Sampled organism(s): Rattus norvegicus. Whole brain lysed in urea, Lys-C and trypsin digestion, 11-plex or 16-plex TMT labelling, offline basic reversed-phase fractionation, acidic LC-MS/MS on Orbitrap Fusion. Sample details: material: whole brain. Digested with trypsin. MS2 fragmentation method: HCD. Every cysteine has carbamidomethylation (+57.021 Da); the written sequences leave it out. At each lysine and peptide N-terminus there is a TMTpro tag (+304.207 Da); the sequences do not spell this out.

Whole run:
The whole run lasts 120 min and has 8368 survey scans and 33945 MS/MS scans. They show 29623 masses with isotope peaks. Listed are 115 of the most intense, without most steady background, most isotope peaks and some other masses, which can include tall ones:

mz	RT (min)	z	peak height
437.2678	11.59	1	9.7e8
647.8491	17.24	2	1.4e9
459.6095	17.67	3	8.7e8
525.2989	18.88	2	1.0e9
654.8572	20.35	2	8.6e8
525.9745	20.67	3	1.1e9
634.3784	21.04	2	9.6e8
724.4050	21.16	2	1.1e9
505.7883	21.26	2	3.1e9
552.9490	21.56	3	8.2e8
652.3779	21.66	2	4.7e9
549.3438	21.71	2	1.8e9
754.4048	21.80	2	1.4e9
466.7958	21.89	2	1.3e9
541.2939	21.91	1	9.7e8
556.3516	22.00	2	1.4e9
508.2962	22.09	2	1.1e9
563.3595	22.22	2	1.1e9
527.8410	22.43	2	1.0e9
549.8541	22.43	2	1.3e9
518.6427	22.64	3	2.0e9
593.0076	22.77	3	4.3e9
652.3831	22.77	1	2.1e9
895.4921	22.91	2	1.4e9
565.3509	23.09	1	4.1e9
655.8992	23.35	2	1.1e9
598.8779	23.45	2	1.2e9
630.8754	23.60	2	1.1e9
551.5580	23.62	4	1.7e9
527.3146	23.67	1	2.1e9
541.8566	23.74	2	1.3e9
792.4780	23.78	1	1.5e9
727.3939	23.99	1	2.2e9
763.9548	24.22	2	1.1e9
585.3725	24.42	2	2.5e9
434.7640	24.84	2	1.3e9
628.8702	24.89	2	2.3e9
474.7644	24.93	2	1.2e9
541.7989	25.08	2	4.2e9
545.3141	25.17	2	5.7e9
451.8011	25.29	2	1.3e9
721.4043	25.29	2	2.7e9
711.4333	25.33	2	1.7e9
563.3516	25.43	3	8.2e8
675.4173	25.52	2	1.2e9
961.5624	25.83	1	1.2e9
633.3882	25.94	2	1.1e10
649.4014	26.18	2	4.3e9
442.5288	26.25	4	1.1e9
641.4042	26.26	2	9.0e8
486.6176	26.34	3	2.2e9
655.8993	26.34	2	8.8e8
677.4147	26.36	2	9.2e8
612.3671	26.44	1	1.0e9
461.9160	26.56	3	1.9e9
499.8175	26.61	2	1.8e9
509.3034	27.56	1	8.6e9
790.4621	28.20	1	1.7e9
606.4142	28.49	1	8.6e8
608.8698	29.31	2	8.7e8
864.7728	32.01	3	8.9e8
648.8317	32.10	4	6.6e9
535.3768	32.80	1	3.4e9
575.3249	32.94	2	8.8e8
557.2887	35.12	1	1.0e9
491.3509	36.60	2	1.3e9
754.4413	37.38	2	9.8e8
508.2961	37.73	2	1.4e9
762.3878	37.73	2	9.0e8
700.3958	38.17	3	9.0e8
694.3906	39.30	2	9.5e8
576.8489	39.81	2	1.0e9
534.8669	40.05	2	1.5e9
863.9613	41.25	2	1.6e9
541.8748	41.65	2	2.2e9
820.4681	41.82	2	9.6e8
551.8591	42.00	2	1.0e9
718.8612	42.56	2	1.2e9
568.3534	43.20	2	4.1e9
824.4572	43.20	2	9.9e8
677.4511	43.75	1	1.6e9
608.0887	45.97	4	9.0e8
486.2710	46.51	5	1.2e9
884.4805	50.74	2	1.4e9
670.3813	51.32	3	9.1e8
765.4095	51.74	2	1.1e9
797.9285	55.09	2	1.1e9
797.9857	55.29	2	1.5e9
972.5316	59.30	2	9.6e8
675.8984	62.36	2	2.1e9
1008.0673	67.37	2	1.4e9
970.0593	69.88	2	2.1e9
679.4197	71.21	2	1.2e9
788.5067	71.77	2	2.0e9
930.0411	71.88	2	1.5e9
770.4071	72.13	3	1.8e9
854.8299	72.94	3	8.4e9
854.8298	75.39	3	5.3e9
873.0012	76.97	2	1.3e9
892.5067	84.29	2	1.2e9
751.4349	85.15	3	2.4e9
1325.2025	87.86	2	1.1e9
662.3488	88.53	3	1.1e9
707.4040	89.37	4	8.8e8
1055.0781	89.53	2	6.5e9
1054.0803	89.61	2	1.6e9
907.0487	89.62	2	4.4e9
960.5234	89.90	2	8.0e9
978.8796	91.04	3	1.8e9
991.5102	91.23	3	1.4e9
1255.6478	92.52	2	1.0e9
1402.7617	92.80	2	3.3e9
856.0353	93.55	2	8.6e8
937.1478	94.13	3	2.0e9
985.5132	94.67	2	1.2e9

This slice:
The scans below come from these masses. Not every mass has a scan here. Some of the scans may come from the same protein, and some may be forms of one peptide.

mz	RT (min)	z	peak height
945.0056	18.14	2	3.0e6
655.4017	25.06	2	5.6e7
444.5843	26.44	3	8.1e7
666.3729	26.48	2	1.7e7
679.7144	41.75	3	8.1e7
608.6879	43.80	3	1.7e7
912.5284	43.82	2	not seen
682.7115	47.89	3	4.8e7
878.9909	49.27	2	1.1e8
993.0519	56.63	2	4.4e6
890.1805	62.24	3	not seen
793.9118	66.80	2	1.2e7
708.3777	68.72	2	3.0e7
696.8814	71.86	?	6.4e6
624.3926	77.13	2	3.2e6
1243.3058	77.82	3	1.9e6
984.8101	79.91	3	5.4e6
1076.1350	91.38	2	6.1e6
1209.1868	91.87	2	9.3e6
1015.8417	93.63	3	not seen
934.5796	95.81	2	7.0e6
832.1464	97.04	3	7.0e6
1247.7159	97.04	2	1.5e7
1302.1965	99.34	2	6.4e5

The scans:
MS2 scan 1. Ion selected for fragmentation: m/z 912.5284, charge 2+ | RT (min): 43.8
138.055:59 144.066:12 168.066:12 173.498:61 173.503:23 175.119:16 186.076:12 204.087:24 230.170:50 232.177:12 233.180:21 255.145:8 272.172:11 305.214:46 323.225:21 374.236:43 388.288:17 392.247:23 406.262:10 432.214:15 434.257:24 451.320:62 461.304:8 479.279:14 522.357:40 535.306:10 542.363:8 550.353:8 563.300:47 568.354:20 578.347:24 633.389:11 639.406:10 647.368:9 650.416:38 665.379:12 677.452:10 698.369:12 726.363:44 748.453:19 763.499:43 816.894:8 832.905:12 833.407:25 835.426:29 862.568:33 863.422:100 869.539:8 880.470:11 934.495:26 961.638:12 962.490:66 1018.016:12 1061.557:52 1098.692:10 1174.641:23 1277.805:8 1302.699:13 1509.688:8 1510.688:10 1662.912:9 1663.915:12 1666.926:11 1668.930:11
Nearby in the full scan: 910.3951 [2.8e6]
Fragment matches: 451.320 [y1 +K], 522.357 [y2 +A], 650.416 [y3 +Q], 763.499 [y4 +I], 862.568 [y5 +V], 961.638 [y6 +V], 1098.692 [y7 +H], 434.257 [b1 +E], 563.300 [b2 +E], 726.363 [b3 +Y], 863.422 [b4 +H], 962.490 [b5 +V], 1061.557 [b6 +V], 1174.641 [b7 +I], 1302.699 [b8 +Q], 633.389 [y3-17], 406.262 [a1], 535.306 [a2], 698.369 [a3], 835.426 [a4], 934.495 [a5], 305.214 [cleaved tag]
ID: EEYHVVIQAK [firm]
Source protein: Cadherin 11 (Cdh11, F1MAH6)

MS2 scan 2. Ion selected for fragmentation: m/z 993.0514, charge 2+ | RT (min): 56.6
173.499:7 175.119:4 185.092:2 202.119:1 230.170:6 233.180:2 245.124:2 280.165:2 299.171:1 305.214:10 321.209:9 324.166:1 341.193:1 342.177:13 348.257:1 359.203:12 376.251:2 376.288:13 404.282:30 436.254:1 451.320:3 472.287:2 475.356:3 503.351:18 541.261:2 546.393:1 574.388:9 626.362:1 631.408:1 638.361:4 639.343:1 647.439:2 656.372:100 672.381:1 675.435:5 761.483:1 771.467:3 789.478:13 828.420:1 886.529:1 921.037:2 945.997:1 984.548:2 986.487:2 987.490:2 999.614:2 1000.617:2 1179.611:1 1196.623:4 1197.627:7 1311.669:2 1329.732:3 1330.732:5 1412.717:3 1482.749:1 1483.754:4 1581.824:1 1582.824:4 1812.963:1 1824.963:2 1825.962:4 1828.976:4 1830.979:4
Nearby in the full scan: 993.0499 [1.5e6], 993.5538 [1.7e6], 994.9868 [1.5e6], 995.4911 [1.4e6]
Fragment matches: 175.119 [y1 +R], 359.203 [y3 +PS], 472.287 [y4 +I], 656.372 [y6 +PS], 828.420 [y8 +GD], 986.487 [y10 +GT], 1196.623 [y12 +PI], 1482.749 [y15 +ATN], 1581.824 [y16 +V], 404.282 [b1 +V], 503.351 [b2 +V], 574.388 [b3 +A], 675.435 [b4 +T], 789.478 [b5 +N], 886.529 [b6 +P], 999.614 [b7 +I], 1329.732 [b11], 245.124 [y2-17], 341.193 [y3-18], 342.177 [y3-17], 638.361 [y6-18], 639.343 [y6-17], 771.467 [b5-18], 376.288 [a1], 475.356 [a2], 546.393 [a3], 647.439 [a4], 761.483 [a5], 185.092 [internal-PS], 541.261 [internal-PIGTGD], 305.214 [cleaved tag], 1000.617 [b7 M+1]
ID: VVATNPIGTGDPSIPSR [firm]
Source protein: Contactin-5 (Cntn5, P97527)

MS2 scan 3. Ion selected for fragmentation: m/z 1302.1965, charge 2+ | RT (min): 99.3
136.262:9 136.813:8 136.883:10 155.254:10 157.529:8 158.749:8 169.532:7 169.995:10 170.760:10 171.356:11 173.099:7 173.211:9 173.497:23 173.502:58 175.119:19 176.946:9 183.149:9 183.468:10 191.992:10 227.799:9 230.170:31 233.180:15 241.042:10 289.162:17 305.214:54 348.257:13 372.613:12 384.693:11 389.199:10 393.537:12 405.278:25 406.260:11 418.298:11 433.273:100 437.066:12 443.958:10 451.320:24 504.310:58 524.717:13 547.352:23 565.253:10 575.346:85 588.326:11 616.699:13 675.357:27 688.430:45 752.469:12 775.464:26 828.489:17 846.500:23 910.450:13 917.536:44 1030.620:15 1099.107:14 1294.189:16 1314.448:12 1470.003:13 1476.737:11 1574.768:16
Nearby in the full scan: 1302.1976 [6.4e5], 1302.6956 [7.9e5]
Fragment matches: 175.119 [y1 +R], 289.162 [y2 +N], 588.326 [y4 +WI], 675.357 [y5 +S], 433.273 [b1 +Q], 504.310 [b2 +A], 575.346 [b3 +A], 688.430 [b4 +L], 775.464 [b5 +S], 846.500 [b6 +A], 917.536 [b7 +A], 1030.620 [b8 +L], 828.489 [b6-18], 405.278 [a1], 547.352 [a3], 305.214 [cleaved tag]
ID: QAALSAALQQSLQNAESWINR [firm]
Source protein: Disco-interacting protein 2 homolog B (Dip2b, A0ABK0M0J6)

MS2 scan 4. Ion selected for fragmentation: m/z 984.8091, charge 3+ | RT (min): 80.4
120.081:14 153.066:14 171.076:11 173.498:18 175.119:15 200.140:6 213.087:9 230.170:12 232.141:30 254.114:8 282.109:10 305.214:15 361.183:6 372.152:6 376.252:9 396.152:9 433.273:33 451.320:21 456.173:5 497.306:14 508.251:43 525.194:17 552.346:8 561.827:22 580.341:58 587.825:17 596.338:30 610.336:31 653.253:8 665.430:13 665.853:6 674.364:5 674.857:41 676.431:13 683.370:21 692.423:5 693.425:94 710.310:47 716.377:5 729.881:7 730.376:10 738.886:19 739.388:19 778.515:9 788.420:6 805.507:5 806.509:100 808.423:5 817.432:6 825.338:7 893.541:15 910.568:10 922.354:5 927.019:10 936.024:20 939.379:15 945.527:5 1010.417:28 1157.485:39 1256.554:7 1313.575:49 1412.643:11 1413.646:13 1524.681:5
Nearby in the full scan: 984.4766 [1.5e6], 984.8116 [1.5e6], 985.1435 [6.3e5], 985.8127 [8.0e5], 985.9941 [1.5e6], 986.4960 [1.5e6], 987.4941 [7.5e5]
Fragment matches: 175.119 [y1 +R], 232.141 [y2 +G], 361.183 [y3 +E], 508.251 [y4 +F], 710.310 [y6 +SD], 825.338 [y7 +D], 939.379 [y8 +N], 1010.417 [y9 +A], 1157.485 [y10 +F], 1256.554 [y11 +V], 1313.575 [y12 +G], 1412.643 [y13 +V], 433.273 [b1 +Q], 580.341 [b2 +F], 693.425 [b3 +L], 806.509 [b4 +I], 893.541 [b5 +S], 922.354 [y8-17], 552.346 [a2], 665.430 [a3], 778.515 [a4], 372.152 [internal-NEQ], 120.081 [immonium F], 305.214 [cleaved tag], 1413.646 [y13 M+1]
ID: QFLISM[Oxidation]ENEQVGVFANDSDFEGR [firm]
Source protein: A-kinase anchor protein 5 (Akap5, P24587)

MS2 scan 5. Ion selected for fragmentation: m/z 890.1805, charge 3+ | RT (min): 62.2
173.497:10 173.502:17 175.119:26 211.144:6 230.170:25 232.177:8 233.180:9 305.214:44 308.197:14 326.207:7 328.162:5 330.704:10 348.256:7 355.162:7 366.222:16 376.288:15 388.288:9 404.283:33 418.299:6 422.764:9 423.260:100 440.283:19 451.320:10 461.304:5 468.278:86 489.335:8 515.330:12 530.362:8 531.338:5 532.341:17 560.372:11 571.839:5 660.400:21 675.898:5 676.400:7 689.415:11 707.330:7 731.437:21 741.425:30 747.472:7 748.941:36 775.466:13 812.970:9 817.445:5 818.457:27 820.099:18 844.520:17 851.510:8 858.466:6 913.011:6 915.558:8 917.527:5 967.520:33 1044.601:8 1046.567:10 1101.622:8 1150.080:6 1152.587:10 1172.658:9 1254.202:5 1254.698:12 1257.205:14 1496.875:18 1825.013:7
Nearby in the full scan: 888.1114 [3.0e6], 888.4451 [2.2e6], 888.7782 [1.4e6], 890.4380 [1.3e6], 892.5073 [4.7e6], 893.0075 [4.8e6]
Fragment matches: 175.119 [y1 +R], 515.330 [y4 +QVI], 741.425 [y6 +PE], 967.520 [y8 +PE], 1496.875 [y10 +PK], 748.941 [y10^2], 812.970 [y12^2 +GA], 1825.013 [y14 +AE], 913.011 [y14^2], 404.283 [b1 +V], 532.341 [b2 +Q], 660.400 [b3 +Q], 731.437 [b4 +A], 844.520 [b5 +L], 915.558 [b6 +A], 1044.601 [b7 +E], 1101.622 [b8 +G], 1172.658 [b9 +A], 851.510 [b11^2 +PK], 376.288 [a1], 328.162 [internal-QQA], 355.162 [internal-PEQ], 305.214 [cleaved tag]
ID: VQQALAEGAPKPEPEQVIR [firm]
Source protein: E3 ubiquitin-protein ligase (Dtx2, A6J092)

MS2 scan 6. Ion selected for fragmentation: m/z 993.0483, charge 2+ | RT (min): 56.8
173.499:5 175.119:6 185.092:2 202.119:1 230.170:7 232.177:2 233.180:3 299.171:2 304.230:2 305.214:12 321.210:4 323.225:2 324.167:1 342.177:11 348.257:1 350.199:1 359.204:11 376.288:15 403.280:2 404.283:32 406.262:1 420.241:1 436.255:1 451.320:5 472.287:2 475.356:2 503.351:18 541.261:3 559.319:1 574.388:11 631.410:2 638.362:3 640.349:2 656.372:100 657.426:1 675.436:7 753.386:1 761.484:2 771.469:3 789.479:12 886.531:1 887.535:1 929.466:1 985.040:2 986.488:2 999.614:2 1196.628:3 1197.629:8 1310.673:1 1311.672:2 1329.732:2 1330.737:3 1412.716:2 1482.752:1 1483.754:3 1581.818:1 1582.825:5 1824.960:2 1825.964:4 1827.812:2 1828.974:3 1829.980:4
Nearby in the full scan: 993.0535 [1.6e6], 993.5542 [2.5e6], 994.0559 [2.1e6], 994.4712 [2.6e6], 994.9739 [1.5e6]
Same precursor as scan 2 and at about the same time. Shared peaks include that scan's y1, y3, y4, y6, y10, y12, y15 and y16.
Fragment matches: 175.119 [y1 +R], 359.204 [y3 +PS], 472.287 [y4 +I], 559.319 [y5 +S], 656.372 [y6 +P], 929.466 [y9 +TGD], 986.488 [y10 +G], 1196.628 [y12 +PI], 1310.673 [y13 +N], 1482.752 [y15 +AT], 1581.818 [y16 +V], 404.283 [b1 +V], 503.351 [b2 +V], 574.388 [b3 +A], 675.436 [b4 +T], 789.479 [b5 +N], 886.531 [b6 +P], 999.614 [b7 +I], 1329.732 [b11], 342.177 [y3-17], 638.362 [y6-18], 753.386 [y7-18], 657.426 [b4-18], 771.469 [b5-18], 376.288 [a1], 475.356 [a2], 761.484 [a5], 185.092 [internal-PS], 541.261 [internal-PIGTGD], 305.214 [cleaved tag], 1311.672 [y13 M+1], 1330.737 [b11 M+1]
ID: VVATNPIGTGDPSIPSR [firm]
Source protein: Contactin-5 (Cntn5, P97527)

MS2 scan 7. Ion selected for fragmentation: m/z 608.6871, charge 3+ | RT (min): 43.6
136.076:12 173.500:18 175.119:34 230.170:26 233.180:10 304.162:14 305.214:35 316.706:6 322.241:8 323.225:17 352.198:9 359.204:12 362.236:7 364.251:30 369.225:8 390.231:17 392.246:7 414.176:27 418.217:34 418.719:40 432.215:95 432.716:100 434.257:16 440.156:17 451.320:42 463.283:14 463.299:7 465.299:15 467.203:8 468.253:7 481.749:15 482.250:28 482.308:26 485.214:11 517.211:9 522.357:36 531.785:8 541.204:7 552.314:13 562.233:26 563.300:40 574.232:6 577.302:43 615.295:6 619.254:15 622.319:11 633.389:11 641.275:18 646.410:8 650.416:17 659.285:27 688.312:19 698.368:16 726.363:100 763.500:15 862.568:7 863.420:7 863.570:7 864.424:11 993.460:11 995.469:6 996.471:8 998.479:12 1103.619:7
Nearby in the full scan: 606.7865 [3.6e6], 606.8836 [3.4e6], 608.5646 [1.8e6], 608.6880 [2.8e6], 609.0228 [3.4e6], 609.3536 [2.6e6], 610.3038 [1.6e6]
The same neutral mass as scan 1, at another charge and at about the same time. Shared peaks include scan 1's b2, b3, b4, y1, y2, y3, y4 and y5.
Fragment matches: 451.320 [y1 +K], 522.357 [y2 +A], 650.416 [y3 +Q], 763.500 [y4 +I], 862.568 [y5 +V], 434.257 [b1 +E], 563.300 [b2 +E], 726.363 [b3 +Y], 863.420 [b4 +H], 432.215 [b4^2], 481.749 [b5^2 +V], 633.389 [y3-17], 698.368 [a3], 136.076 [immonium Y], 305.214 [cleaved tag], 432.716 [b4^2 M+1], 863.570 [y5 M+1]
ID: EEYHVVIQAK [firm]
Source protein: Cadherin 11 (Cdh11, F1MAH6)

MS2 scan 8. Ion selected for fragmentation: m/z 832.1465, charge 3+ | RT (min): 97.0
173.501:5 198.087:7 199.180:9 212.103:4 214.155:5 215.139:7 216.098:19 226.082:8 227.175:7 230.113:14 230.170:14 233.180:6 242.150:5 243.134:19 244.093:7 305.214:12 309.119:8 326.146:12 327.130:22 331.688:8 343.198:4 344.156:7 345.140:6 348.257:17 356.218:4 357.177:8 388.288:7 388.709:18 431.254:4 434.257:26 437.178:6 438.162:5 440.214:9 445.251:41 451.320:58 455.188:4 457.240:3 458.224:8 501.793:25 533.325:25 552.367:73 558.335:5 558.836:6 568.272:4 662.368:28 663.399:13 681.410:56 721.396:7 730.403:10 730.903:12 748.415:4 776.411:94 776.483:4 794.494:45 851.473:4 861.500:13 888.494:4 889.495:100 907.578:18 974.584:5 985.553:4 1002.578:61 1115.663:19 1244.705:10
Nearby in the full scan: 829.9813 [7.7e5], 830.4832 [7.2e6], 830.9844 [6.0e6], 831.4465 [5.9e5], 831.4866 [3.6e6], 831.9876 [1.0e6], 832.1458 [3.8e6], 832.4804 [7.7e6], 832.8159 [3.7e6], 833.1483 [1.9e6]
Fragment matches: 451.320 [y1 +K], 552.367 [y2 +T], 681.410 [y3 +E], 794.494 [y4 +L], 907.578 [y5 +L], 434.257 [b1 +E], 533.325 [b2 +V], 662.368 [b3 +E], 776.411 [b4 +N], 889.495 [b5 +L], 1002.578 [b6 +I], 1115.663 [b7 +L], 1244.705 [b8 +E], 663.399 [y3-18], 776.483 [y4-18], 985.553 [b6-17], 748.415 [a4], 861.500 [a5], 974.584 [a6], 198.087 [internal-NT-18], 199.180 [internal-LI-28], 212.103 [internal-TQ-18], 214.155 [internal-QL-28], 215.139 [internal-LE-28], 216.098 [internal-NT], 226.082 [internal-EN-18], 227.175 [internal-LI], 230.113 [internal-TQ], 242.150 [internal-QL], 243.134 [internal-LE], 244.093 [internal-EN], 326.146 [internal-NTQ-18], 327.130 [internal-ENT-18], 343.198 [internal-TQL], 344.156 [internal-NTQ], 345.140 [internal-ENT], 356.218 [internal-ILE], 357.177 [internal-ENL], 457.240 [internal-NTQL], 458.224 [internal-LENT], 305.214 [cleaved tag]
ID: EVENLILENTQLLETK [firm]
Source protein: C-Jun-amino-terminal kinase-interacting protein 4 (Spag9, A0A0G2K6E8)

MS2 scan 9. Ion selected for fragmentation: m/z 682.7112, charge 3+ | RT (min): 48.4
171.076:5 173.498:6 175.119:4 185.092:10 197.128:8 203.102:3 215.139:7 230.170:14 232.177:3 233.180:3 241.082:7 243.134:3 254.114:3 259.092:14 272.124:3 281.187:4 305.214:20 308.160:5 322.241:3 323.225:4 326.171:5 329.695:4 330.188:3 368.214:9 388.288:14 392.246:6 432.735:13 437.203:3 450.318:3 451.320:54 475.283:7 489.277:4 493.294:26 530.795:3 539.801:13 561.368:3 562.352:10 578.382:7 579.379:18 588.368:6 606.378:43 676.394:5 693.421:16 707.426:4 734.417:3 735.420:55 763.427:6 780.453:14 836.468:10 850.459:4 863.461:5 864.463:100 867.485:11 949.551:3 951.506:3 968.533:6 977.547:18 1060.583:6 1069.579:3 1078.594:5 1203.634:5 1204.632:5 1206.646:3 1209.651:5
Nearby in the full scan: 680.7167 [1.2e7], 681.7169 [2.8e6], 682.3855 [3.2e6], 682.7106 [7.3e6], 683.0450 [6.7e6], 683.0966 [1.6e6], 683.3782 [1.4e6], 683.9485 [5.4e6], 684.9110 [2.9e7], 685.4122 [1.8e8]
Fragment matches: 451.320 [y1 +K], 579.379 [y2 +Q], 693.421 [y3 +N], 780.453 [y4 +S], 867.485 [y5 +S], 968.533 [y6 +T], 1069.579 [y7 +T], 392.246 [b1 +S], 493.294 [b2 +T], 606.378 [b3 +I], 735.420 [b4 +E], 864.463 [b5 +E], 977.547 [b6 +I], 1078.594 [b7 +T], 561.368 [y2-18], 562.352 [y2-17], 676.394 [y3-17], 763.427 [y4-17], 850.459 [y5-17], 951.506 [y6-17], 475.283 [b2-18], 588.368 [b3-18], 1060.583 [b7-18], 578.382 [a3], 707.426 [a4], 836.468 [a5], 949.551 [a6], 185.092 [internal-TT-18], 197.128 [internal-TI-18], 203.102 [internal-TT], 215.139 [internal-TI], 241.082 [internal-EE-18], 243.134 [internal-IE], 259.092 [internal-EE], 305.214 [cleaved tag]
ID: STIEEITTSSNQK [firm]
Source protein: a variant or close relative of Alpha-internexin (Ina, P23565)

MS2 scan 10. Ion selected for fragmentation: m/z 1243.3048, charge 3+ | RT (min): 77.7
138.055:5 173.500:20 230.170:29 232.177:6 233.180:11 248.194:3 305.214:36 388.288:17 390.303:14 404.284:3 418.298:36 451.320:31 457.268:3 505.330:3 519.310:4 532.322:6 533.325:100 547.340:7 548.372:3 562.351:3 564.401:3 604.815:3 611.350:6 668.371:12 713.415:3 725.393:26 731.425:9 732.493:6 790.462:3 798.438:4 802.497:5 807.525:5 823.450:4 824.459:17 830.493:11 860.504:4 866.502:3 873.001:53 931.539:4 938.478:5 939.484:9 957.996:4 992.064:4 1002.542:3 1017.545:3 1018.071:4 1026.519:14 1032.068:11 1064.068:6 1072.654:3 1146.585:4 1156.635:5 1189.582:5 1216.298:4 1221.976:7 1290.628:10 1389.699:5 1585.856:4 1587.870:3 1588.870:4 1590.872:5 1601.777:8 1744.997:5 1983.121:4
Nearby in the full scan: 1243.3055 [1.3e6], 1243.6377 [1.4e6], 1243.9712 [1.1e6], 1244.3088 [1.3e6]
Fragment matches: 451.320 [y1 +K], 611.350 [y2 +C], 668.371 [y3 +G], 725.393 [y4 +G], 824.459 [y5 +V], 939.484 [y6 +D], 1026.519 [y7 +S], 1189.582 [y8 +Y], 1290.628 [y9 +T], 1389.699 [y10 +V], 1601.777 [y12 +PD], 1017.545 [y13^2 +K], 1146.585 [y15^2 +EE], 418.298 [b1 +I], 533.325 [b2 +D], 731.425 [b4 +PT], 830.493 [b5 +V], 931.539 [b6 +T], 1064.068 [b13^2], 713.415 [b4-18], 390.303 [a1], 505.330 [a2], 802.497 [a5], 1221.976 [precursor-64^3], 562.351 [internal-EK], 790.462 [internal-VEEK], 305.214 [cleaved tag]
ID: IDPTVTM[Oxidation]MQVEEKPDVTYSDVGGCK [tentative]; alternatively IDPTVTMM[Oxidation]QVEEKPDVTYSDVGGCK [tentative]
The fragments leave the site open.
Source protein: 26S proteasome regulatory subunit 7 (Psmc2, Q63347)

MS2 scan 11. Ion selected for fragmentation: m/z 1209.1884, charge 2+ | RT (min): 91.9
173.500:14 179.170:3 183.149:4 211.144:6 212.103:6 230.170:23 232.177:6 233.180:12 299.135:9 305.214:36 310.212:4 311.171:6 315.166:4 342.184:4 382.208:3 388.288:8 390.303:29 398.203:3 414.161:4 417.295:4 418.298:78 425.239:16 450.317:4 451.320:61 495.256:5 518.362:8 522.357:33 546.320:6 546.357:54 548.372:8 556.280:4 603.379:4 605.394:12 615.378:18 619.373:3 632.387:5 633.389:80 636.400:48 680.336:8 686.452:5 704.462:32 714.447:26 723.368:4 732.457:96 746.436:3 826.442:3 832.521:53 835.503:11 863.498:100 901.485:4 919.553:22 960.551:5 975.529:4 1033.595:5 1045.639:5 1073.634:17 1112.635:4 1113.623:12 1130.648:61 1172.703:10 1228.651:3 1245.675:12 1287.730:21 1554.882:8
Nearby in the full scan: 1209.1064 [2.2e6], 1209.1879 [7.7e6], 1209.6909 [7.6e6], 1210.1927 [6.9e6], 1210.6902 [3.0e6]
Fragment matches: 451.320 [y1 +K], 522.357 [y2 +A], 636.400 [y3 +N], 832.521 [y5 +PV], 919.553 [y6 +S], 1033.595 [y7 +N], 1130.648 [y8 +P], 1245.675 [y9 +D], 1554.882 [y12 +PLV], 418.298 [b1 +L], 546.357 [b2 +Q], 633.389 [b3 +S], 732.457 [b4 +V], 863.498 [b5 +M], 960.551 [b6 +P], 1073.634 [b7 +L], 1172.703 [b8 +V], 1287.730 [b9 +D], 619.373 [y3-17], 1112.635 [y8-18], 1113.623 [y8-17], 1228.651 [y9-17], 615.378 [b3-18], 714.447 [b4-18], 390.303 [a1], 518.362 [a2], 605.394 [a3], 704.462 [a4], 835.503 [a5], 1045.639 [a7], 183.149 [internal-PL-28], 211.144 [internal-PL], 212.103 [internal-PN], 299.135 [internal-PNS], 310.212 [internal-PLV], 311.171 [internal-PVN], 315.166 [internal-QSV], 342.184 [internal-MPL], 382.208 [internal-PVNA], 398.203 [internal-NSPV], 414.161 [internal-DPNS], 425.239 [internal-PLVD], 495.256 [internal-PNSPV], 305.214 [cleaved tag]
ID: LQSVMPLVDPNSPVNAK [firm]
Source protein: FRY microtubule binding protein (Fry, A0A096MKB4)

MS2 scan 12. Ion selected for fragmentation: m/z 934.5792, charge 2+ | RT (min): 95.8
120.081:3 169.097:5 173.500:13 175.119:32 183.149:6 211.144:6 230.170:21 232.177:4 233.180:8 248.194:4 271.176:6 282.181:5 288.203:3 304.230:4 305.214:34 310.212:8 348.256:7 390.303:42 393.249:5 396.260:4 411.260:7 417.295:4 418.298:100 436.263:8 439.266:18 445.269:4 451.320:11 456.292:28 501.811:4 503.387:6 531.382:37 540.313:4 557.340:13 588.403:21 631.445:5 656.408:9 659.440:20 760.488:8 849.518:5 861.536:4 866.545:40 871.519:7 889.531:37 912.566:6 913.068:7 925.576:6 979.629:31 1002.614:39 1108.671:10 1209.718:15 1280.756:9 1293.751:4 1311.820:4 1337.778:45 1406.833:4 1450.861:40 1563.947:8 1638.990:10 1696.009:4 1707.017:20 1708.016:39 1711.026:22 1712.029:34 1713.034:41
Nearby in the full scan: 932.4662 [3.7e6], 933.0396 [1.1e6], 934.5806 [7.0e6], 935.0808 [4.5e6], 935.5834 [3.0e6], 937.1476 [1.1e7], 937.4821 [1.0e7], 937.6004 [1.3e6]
Fragment matches: 175.119 [y1 +R], 288.203 [y2 +L], 456.292 [y4 +PA], 557.340 [y5 +T], 656.408 [y6 +V], 866.545 [y8 +PI], 979.629 [y9 +L], 1108.671 [y10 +E], 1209.718 [y11 +T], 1280.756 [y12 +A], 1337.778 [y13 +G], 1450.861 [y14 +L], 418.298 [b1 +L], 531.382 [b2 +L], 588.403 [b3 +G], 659.440 [b4 +A], 760.488 [b5 +T], 889.531 [b6 +E], 1002.614 [b7 +L], 1311.820 [b10 +PIV], 271.176 [y2-17], 439.266 [y4-17], 540.313 [y5-17], 849.518 [y8-17], 871.519 [b6-18], 390.303 [a1], 503.387 [a2], 631.445 [a4], 861.536 [a6], 925.576 [precursor-18^2], 169.097 [internal-PA], 183.149 [internal-LP-28], 211.144 [internal-LP], 282.181 [internal-PAL], 310.212 [internal-PIV], 411.260 [internal-PIVT], 305.214 [cleaved tag]
ID: LLGATELPIVTPALR [firm]
Source protein: Importin subunit alpha (Kpna2, Q6P6T9)

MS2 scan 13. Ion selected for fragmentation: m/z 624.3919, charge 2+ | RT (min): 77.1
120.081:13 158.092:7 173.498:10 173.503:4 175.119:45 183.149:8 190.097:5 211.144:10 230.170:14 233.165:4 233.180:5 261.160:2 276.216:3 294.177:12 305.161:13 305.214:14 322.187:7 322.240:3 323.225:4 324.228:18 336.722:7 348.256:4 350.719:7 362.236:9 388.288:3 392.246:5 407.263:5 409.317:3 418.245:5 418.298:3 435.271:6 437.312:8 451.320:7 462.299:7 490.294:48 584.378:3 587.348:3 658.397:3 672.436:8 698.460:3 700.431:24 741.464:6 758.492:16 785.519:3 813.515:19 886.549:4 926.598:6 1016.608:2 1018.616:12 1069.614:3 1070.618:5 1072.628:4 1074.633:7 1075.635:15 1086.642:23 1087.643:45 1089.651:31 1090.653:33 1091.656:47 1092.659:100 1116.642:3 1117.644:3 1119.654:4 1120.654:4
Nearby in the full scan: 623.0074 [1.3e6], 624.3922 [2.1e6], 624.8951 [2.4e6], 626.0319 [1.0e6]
Fragment matches: 175.119 [y1 +R], 322.187 [y2 +F], 435.271 [y3 +L], 758.492 [y6 +PLL], 886.549 [y7 +Q], 362.236 [b1 +G], 490.294 [b2 +Q], 587.348 [b3 +P], 700.431 [b4 +L], 813.515 [b5 +L], 926.598 [b6 +L], 158.092 [y1-17], 305.161 [y2-17], 418.245 [y3-17], 741.464 [y6-17], 462.299 [a2], 672.436 [a4], 785.519 [a5], 324.228 [internal-PLL], 437.312 [internal-PLLL], 584.378 [internal-PLLLF], 120.081 [immonium F], 305.214 [cleaved tag]
ID: GQPLLLFR [firm]
Source protein: D-3-phosphoglycerate dehydrogenase (Phgdh, O08651)

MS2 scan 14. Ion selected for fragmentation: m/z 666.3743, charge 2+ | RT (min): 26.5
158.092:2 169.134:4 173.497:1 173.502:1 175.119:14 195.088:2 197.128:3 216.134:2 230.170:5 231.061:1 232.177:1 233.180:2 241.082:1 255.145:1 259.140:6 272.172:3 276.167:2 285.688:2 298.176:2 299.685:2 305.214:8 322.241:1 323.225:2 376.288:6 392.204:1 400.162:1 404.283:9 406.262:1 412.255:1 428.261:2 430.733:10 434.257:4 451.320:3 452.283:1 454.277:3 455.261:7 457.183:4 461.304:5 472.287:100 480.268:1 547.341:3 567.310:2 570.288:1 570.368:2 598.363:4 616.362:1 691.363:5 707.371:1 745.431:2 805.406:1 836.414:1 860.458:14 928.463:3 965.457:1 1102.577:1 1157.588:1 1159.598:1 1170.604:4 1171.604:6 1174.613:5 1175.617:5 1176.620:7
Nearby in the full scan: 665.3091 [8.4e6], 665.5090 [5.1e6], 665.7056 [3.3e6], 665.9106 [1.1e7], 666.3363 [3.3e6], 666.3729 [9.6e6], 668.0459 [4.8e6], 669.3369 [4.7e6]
Fragment matches: 175.119 [y1 +R], 276.167 [y2 +T], 472.287 [y4 +PV], 928.463 [y8], 404.283 [b1 +V], 461.304 [b2 +G], 598.363 [b3 +H], 745.431 [b4 +F], 860.458 [b5 +D], 430.733 [b5^2], 158.092 [y1-17], 259.140 [y2-17], 454.277 [y4-18], 455.261 [y4-17], 570.288 [y5-17], 376.288 [a1], 570.368 [a3], 169.134 [internal-PV-28], 195.088 [internal-GH], 197.128 [internal-PV], 298.176 [internal-PVT], 400.162 [internal-HFD], 457.183 [internal-GHFD], 305.214 [cleaved tag]
ID: VGHFDPVTR [firm]
Source protein: E3 ubiquitin-protein ligase CHIP (Stub1, A6HD62)

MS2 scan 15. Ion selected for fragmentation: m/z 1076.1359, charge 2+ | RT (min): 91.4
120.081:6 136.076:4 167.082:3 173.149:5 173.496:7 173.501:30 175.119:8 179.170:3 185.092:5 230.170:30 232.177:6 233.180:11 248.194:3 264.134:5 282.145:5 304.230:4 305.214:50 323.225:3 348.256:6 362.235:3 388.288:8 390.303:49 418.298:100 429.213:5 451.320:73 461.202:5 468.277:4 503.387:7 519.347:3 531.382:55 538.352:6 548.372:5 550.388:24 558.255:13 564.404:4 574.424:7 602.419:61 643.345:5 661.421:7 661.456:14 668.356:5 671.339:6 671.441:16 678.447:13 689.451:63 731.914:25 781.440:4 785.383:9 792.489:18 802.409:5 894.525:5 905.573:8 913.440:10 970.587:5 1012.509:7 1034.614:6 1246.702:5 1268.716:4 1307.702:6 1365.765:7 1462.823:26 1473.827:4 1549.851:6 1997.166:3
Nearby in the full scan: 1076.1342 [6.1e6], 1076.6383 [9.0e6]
Fragment matches: 451.320 [y1 +K], 550.388 [y2 +V], 678.447 [y3 +Q], 792.489 [y4 +N], 905.573 [y5 +L], 1034.614 [y6 +E], 1268.716 [y8 +SF], 1365.765 [y9 +P], 1462.823 [y10 +P], 731.914 [y10^2], 1549.851 [y11 +S], 418.298 [b1 +I], 531.382 [b2 +L], 602.419 [b3 +A], 689.451 [b4 +S], 970.587 [b7 +PPS], 1246.702 [b9 +FE], 1473.827 [b11 +LN], 661.421 [y3-17], 671.441 [b4-18], 390.303 [a1], 503.387 [a2], 574.424 [a3], 661.456 [a4], 167.082 [internal-SP-18], 185.092 [internal-SP], 264.134 [internal-SPP-18], 282.145 [internal-SPP], 429.213 [internal-PPSF], 461.202 [internal-PSFE], 558.255 [internal-PPSFE], 671.339 [internal-PPSFEL], 120.081 [immonium F], 305.214 [cleaved tag]
ID: ILASPPSFELNQVK [firm]
Source protein: Contactin-5 (Cntn5, P97527)

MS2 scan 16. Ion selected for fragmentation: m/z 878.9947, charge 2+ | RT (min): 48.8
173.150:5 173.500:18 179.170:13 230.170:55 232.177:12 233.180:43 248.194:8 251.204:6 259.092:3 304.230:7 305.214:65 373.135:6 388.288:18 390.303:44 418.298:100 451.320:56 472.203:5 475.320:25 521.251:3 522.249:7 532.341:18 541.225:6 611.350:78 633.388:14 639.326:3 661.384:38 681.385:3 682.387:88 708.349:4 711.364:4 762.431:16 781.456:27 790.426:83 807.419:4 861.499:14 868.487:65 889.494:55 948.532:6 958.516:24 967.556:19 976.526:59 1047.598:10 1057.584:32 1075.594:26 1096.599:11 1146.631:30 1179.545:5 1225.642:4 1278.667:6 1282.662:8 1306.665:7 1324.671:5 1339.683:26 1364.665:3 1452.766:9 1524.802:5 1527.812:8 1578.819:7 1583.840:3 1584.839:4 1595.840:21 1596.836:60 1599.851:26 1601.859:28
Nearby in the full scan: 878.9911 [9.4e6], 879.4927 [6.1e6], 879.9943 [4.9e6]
Fragment matches: 451.320 [y1 +K], 611.350 [y2 +C], 682.387 [y3 +A], 781.456 [y4 +V], 868.487 [y5 +S], 967.556 [y6 +V], 1096.599 [y7 +E], 1225.642 [y8 +E], 1282.662 [y9 +G], 1339.683 [y10 +G], 418.298 [b1 +L], 475.320 [b2 +G], 532.341 [b3 +G], 661.384 [b4 +E], 790.426 [b5 +E], 889.494 [b6 +V], 976.526 [b7 +S], 1075.594 [b8 +V], 1146.631 [b9 +A], 1306.665 [b10 +C], 958.516 [b7-18], 1057.584 [b8-18], 390.303 [a1], 633.388 [a4], 762.431 [a5], 861.499 [a6], 948.532 [a7], 1047.598 [a8], 1278.667 [a10], 259.092 [internal-EE], 373.135 [internal-GGEE], 305.214 [cleaved tag]
ID: LGGEEVSVACK [firm]
Source protein: Alpha-2-HS-glycoprotein (Ahsg, P24090)

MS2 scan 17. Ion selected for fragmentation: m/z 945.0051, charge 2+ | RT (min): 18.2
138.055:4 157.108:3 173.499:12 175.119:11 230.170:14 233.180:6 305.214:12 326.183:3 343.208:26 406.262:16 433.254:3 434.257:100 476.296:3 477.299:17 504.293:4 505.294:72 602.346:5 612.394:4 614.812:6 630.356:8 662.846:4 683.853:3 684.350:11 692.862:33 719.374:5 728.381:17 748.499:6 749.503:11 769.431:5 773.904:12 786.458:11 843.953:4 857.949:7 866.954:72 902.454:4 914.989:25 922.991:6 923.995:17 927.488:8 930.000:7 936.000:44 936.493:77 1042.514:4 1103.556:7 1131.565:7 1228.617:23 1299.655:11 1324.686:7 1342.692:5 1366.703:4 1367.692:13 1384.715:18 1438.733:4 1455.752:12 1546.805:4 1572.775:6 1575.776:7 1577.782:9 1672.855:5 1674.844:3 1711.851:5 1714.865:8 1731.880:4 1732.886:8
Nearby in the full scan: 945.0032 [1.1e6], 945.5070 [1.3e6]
Fragment matches: 175.119 [y1 +R], 343.208 [y3 +PA], 612.394 [y5 +IR], 786.458 [y7 +SS], 1384.715 [y13], 692.862 [y13^2], 1455.752 [y14 +A], 728.381 [y14^2], 434.257 [b1 +E], 505.294 [b2 +A], 602.346 [b3 +P], 1103.556 [b8], 1546.805 [b12], 773.904 [b12^2], 857.949 [b14^2 +PA], 157.108 [y1-18], 326.183 [y3-17], 769.431 [y7-17], 1366.703 [y13-18], 1367.692 [y13-17], 683.853 [y13-18^2], 684.350 [y13-17^2], 1438.733 [y14-17], 719.374 [y14-18^2], 406.262 [a1], 477.299 [a2], 936.000 [precursor-18^2], 936.493 [precursor-17^2], 305.214 [cleaved tag]
ID: EAPPSSTESSIRPAR [firm]
Source protein: Oxidation resistance protein 1 (Oxr1, Q4V8B0)

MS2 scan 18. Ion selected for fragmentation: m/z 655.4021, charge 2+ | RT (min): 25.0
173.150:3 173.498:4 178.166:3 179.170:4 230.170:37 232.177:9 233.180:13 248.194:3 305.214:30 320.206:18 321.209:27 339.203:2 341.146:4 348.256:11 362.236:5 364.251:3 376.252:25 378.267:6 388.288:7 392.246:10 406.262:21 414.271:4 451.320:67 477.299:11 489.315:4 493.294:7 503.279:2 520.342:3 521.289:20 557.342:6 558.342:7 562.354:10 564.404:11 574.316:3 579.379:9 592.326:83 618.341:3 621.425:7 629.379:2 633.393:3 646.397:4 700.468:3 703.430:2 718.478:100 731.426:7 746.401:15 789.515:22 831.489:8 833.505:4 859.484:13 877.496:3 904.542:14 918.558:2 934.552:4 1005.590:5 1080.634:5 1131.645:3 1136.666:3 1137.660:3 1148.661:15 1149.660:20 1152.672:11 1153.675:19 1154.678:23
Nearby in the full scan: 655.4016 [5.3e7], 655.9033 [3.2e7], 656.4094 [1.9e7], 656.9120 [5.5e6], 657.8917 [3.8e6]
Fragment matches: 451.320 [y1 +K], 564.404 [y2 +I], 621.425 [y3 +G], 718.478 [y4 +P], 833.505 [y5 +D], 934.552 [y6 +T], 376.252 [b1 +A], 477.299 [b2 +T], 592.326 [b3 +D], 746.401 [b5 +PG], 859.484 [b6 +I], 700.468 [y4-18], 574.316 [b3-18], 348.256 [a1], 831.489 [a6], 646.397 [precursor-18^2], 305.214 [cleaved tag]
ID: ATDPGIK [firm]
Source protein: Clavesin-2 (Clvs2, A6JUQ6)

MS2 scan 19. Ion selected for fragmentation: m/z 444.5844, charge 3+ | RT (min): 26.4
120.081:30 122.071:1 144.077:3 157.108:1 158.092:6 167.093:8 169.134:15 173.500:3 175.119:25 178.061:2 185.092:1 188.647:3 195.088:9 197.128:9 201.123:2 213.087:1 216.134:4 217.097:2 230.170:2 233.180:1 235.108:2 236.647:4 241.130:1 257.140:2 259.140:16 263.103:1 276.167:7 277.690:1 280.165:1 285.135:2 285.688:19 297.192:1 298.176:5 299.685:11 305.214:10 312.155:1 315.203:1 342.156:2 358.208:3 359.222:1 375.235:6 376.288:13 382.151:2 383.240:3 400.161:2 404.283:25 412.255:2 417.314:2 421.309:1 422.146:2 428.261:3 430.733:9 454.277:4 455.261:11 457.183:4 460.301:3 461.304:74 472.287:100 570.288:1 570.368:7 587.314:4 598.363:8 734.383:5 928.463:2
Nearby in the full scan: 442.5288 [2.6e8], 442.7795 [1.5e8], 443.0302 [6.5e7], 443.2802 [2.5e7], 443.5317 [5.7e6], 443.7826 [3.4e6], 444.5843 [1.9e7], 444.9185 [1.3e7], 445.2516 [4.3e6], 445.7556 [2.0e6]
Same neutral mass as scan 14, in a different charge state and at about the same time. The peaks in common include scan 14's b1, b2, b3, b5^2, y1, y2, y4 and y8.
Fragment matches: 175.119 [y1 +R], 276.167 [y2 +T], 375.235 [y3 +V], 472.287 [y4 +P], 236.647 [y4^2], 587.314 [y5 +D], 734.383 [y6 +F], 928.463 [y8 +GH], 404.283 [b1 +V], 461.304 [b2 +G], 598.363 [b3 +H], 299.685 [b3^2], 430.733 [b5^2 +FD], 157.108 [y1-18], 158.092 [y1-17], 259.140 [y2-17], 358.208 [y3-17], 454.277 [y4-18], 455.261 [y4-17], 570.288 [y5-17], 376.288 [a1], 570.368 [a3], 167.093 [internal-GH-28], 169.134 [internal-PV-28], 185.092 [internal-DP-28], 195.088 [internal-GH], 197.128 [internal-PV], 201.123 [internal-VT], 213.087 [internal-DP], 235.108 [internal-FD-28], 257.140 [internal-HF-28], 263.103 [internal-FD], 280.165 [internal-PVT-18], 285.135 [internal-HF], 298.176 [internal-PVT], 312.155 [internal-DPV], 342.156 [internal-GHF], 400.161 [internal-HFD], 457.183 [internal-GHFD], 120.081 [immonium F], 305.214 [cleaved tag]
ID: VGHFDPVTR [firm]
Source protein: E3 ubiquitin-protein ligase CHIP (Stub1, A6HD62)

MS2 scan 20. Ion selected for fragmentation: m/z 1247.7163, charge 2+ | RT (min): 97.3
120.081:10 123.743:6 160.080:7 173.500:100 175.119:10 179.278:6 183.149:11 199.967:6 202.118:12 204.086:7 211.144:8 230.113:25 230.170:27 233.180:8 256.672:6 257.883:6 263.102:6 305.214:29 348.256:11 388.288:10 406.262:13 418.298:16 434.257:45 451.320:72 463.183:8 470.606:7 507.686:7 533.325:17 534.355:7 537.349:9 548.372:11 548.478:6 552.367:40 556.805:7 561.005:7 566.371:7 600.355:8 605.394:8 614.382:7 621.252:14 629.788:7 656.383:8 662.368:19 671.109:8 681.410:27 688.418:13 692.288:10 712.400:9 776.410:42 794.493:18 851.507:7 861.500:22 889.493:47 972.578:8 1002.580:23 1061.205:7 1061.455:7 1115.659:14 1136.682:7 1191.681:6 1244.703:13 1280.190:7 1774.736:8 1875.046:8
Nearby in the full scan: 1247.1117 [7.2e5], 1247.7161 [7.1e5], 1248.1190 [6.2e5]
Same neutral mass as scan 8, in a different charge state and at about the same time. Recurring here: scan 8's b5, b6, b7, b8, y1, y2, y3 and y4.
Fragment matches: 451.320 [y1 +K], 552.367 [y2 +T], 681.410 [y3 +E], 794.493 [y4 +L], 1136.682 [y7 +TQL], 434.257 [b1 +E], 533.325 [b2 +V], 662.368 [b3 +E], 776.410 [b4 +N], 889.493 [b5 +L], 1002.580 [b6 +I], 1115.659 [b7 +L], 1244.703 [b8 +E], 534.355 [y2-18], 851.507 [y12-17^2], 406.262 [a1], 861.500 [a5], 202.118 [internal-TQ-28], 230.113 [internal-TQ], 305.214 [cleaved tag]
ID: EVENLILENTQLLETK [firm]
Source protein: C-Jun-amino-terminal kinase-interacting protein 4 (Spag9, A0A0G2K6E8)

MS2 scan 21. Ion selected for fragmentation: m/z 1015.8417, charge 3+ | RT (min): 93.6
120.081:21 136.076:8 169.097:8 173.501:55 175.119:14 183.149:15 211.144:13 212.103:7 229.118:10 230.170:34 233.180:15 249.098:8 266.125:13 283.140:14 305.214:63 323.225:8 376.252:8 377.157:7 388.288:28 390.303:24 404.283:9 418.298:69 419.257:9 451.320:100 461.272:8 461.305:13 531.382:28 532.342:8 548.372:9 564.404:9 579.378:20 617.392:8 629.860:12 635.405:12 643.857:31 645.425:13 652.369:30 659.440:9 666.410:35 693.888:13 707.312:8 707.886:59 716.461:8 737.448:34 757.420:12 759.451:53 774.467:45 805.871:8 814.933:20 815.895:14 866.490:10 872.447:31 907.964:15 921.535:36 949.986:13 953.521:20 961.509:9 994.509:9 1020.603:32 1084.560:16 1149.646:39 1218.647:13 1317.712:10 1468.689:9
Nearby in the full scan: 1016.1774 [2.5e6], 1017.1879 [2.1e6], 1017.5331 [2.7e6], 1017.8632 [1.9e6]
Fragment matches: 451.320 [y1 +K], 579.378 [y2 +Q], 666.410 [y3 +S], 737.448 [y4 +A], 866.490 [y5 +E], 953.521 [y6 +S], 1084.560 [y7 +M], 418.298 [b1 +I], 531.382 [b2 +L], 659.440 [b3 +Q], 774.467 [b4 +D], 921.535 [b5 +F], 1020.603 [b6 +V], 1149.646 [b7 +E], 643.857 [b8^2 +H], 707.886 [b9^2 +Q], 757.420 [b10^2 +V], 814.933 [b11^2 +D], 872.447 [b12^2 +D], 907.964 [b13^2 +A], 1468.689 [y11-64], 390.303 [a1], 994.509 [precursor-64^3], 229.118 [internal-VE], 266.125 [internal-HQ], 120.081 [immonium F], 305.214 [cleaved tag]
ID: ILQDFVEHQVDDAM[Oxidation]MSEASQK [good]
Source protein: Asparagine synthetase [glutamine-hydrolyzing] (Asns, P49088)

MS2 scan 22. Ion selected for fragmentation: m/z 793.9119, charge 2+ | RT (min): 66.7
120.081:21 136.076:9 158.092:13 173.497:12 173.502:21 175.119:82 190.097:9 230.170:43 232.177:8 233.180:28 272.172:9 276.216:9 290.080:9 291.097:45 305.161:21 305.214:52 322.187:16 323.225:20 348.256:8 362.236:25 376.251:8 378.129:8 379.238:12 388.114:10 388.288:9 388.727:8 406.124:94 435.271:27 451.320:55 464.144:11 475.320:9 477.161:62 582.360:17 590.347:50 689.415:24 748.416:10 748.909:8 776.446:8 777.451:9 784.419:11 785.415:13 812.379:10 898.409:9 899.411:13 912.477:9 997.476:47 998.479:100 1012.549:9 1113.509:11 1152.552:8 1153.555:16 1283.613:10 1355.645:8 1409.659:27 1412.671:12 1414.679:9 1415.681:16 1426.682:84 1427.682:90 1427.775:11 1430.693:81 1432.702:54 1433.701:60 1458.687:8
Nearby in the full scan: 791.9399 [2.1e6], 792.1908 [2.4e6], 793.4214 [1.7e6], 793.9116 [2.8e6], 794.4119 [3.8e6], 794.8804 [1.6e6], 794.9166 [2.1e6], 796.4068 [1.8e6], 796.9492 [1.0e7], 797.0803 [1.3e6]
Fragment matches: 175.119 [y1 +R], 322.187 [y2 +F], 435.271 [y3 +I], 898.409 [y7], 997.476 [y8 +V], 362.236 [b1 +G], 475.320 [b2 +L], 590.347 [b3 +D], 689.415 [b4 +V], 776.446 [b5 +S], 1152.552 [b8 +SCE], 158.092 [y1-17], 305.161 [y2-17], 464.144 [internal-SSCE], 120.081 [immonium F], 305.214 [cleaved tag]
ID: GLDVSSCEIFR [firm]
Source protein: Coronin (Coro2a, A0A0G2QC56)

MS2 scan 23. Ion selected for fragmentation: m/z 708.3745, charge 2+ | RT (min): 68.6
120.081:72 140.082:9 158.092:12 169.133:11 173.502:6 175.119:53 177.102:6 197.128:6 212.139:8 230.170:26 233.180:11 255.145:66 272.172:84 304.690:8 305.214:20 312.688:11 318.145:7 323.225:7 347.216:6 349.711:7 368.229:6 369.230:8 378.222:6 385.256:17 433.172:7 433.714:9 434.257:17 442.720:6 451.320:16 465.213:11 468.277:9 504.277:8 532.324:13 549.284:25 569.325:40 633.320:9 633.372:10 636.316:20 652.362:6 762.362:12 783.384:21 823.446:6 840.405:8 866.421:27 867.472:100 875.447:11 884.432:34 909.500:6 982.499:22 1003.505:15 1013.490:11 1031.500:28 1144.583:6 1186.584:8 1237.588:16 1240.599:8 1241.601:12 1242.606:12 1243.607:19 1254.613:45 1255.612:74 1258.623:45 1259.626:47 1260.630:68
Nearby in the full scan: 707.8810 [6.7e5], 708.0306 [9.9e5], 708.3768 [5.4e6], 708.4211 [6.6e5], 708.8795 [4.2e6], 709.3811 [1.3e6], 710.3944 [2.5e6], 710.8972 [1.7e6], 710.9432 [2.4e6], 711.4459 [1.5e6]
Fragment matches: 175.119 [y1 +R], 272.172 [y2 +P], 385.256 [y3 +I], 532.324 [y4 +F], 633.372 [y5 +T], 867.472 [y7 +SF], 982.499 [y8 +D], 434.257 [b1 +E], 549.284 [b2 +D], 636.316 [b3 +S], 783.384 [b4 +F], 884.432 [b5 +T], 1031.500 [b6 +F], 1144.583 [b7 +I], 158.092 [y1-17], 255.145 [y2-17], 368.229 [y3-17], 866.421 [b5-18], 1013.490 [b6-18], 1003.505 [a6], 120.081 [immonium F], 305.214 [cleaved tag]
ID: EDSFTFIPR [firm]
Source protein: Guanylate cyclase soluble subunit alpha-2 (Gucy1a2, Q9WVI4)

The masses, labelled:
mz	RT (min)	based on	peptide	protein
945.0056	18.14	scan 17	EAPPSSTESSIRPAR	Oxr1
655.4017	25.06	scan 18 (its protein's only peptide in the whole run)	ATDPGIK	Clvs2 (rests on one peptide)
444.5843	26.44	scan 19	VGHFDPVTR	Stub1
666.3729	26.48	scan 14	VGHFDPVTR	Stub1
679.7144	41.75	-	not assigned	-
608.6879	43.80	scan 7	EEYHVVIQAK	Cdh11
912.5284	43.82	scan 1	EEYHVVIQAK	Cdh11
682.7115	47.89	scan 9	STIEEITTSSNQK	a variant or close relative of Ina
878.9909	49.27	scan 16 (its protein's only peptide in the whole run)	LGGEEVSVACK	Ahsg (rests on one peptide)
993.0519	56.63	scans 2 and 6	VVATNPIGTGDPSIPSR	Cntn5
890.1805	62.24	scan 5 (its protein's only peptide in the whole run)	VQQALAEGAPKPEPEQVIR	Dtx2 (rests on one peptide)
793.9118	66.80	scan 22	GLDVSSCEIFR	Coro2a
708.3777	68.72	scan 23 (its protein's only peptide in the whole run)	EDSFTFIPR	Gucy1a2 (rests on one peptide)
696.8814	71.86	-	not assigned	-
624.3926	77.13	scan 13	GQPLLLFR	Phgdh
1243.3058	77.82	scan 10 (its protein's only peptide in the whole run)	IDPTVTM[Oxidation]MQVEEKPDVTYSDVGGCK (site uncertain)	Psmc2 (rests on one peptide)
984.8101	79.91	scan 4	QFLISM[Oxidation]ENEQVGVFANDSDFEGR	Akap5
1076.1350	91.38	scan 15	ILASPPSFELNQVK	Cntn5
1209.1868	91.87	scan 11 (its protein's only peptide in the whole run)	LQSVMPLVDPNSPVNAK	Fry (rests on one peptide)
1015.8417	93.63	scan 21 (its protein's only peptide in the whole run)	ILQDFVEHQVDDAM[Oxidation]MSEASQK	Asns (rests on one peptide)
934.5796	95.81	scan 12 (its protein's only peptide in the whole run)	LLGATELPIVTPALR	Kpna2 (rests on one peptide)
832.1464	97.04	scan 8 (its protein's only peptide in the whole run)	EVENLILENTQLLETK	Spag9 (rests on one peptide)
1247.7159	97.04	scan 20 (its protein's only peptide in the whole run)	EVENLILENTQLLETK	Spag9 (rests on one peptide)
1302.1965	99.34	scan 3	QAALSAALQQSLQNAESWINR	Dip2b

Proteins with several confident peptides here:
- Scans 2, 6 and 15: 2 peptides of Contactin-5 (Cntn5, P97527). These scans cover residues 475-488 and 748-764 of its 1099 residues.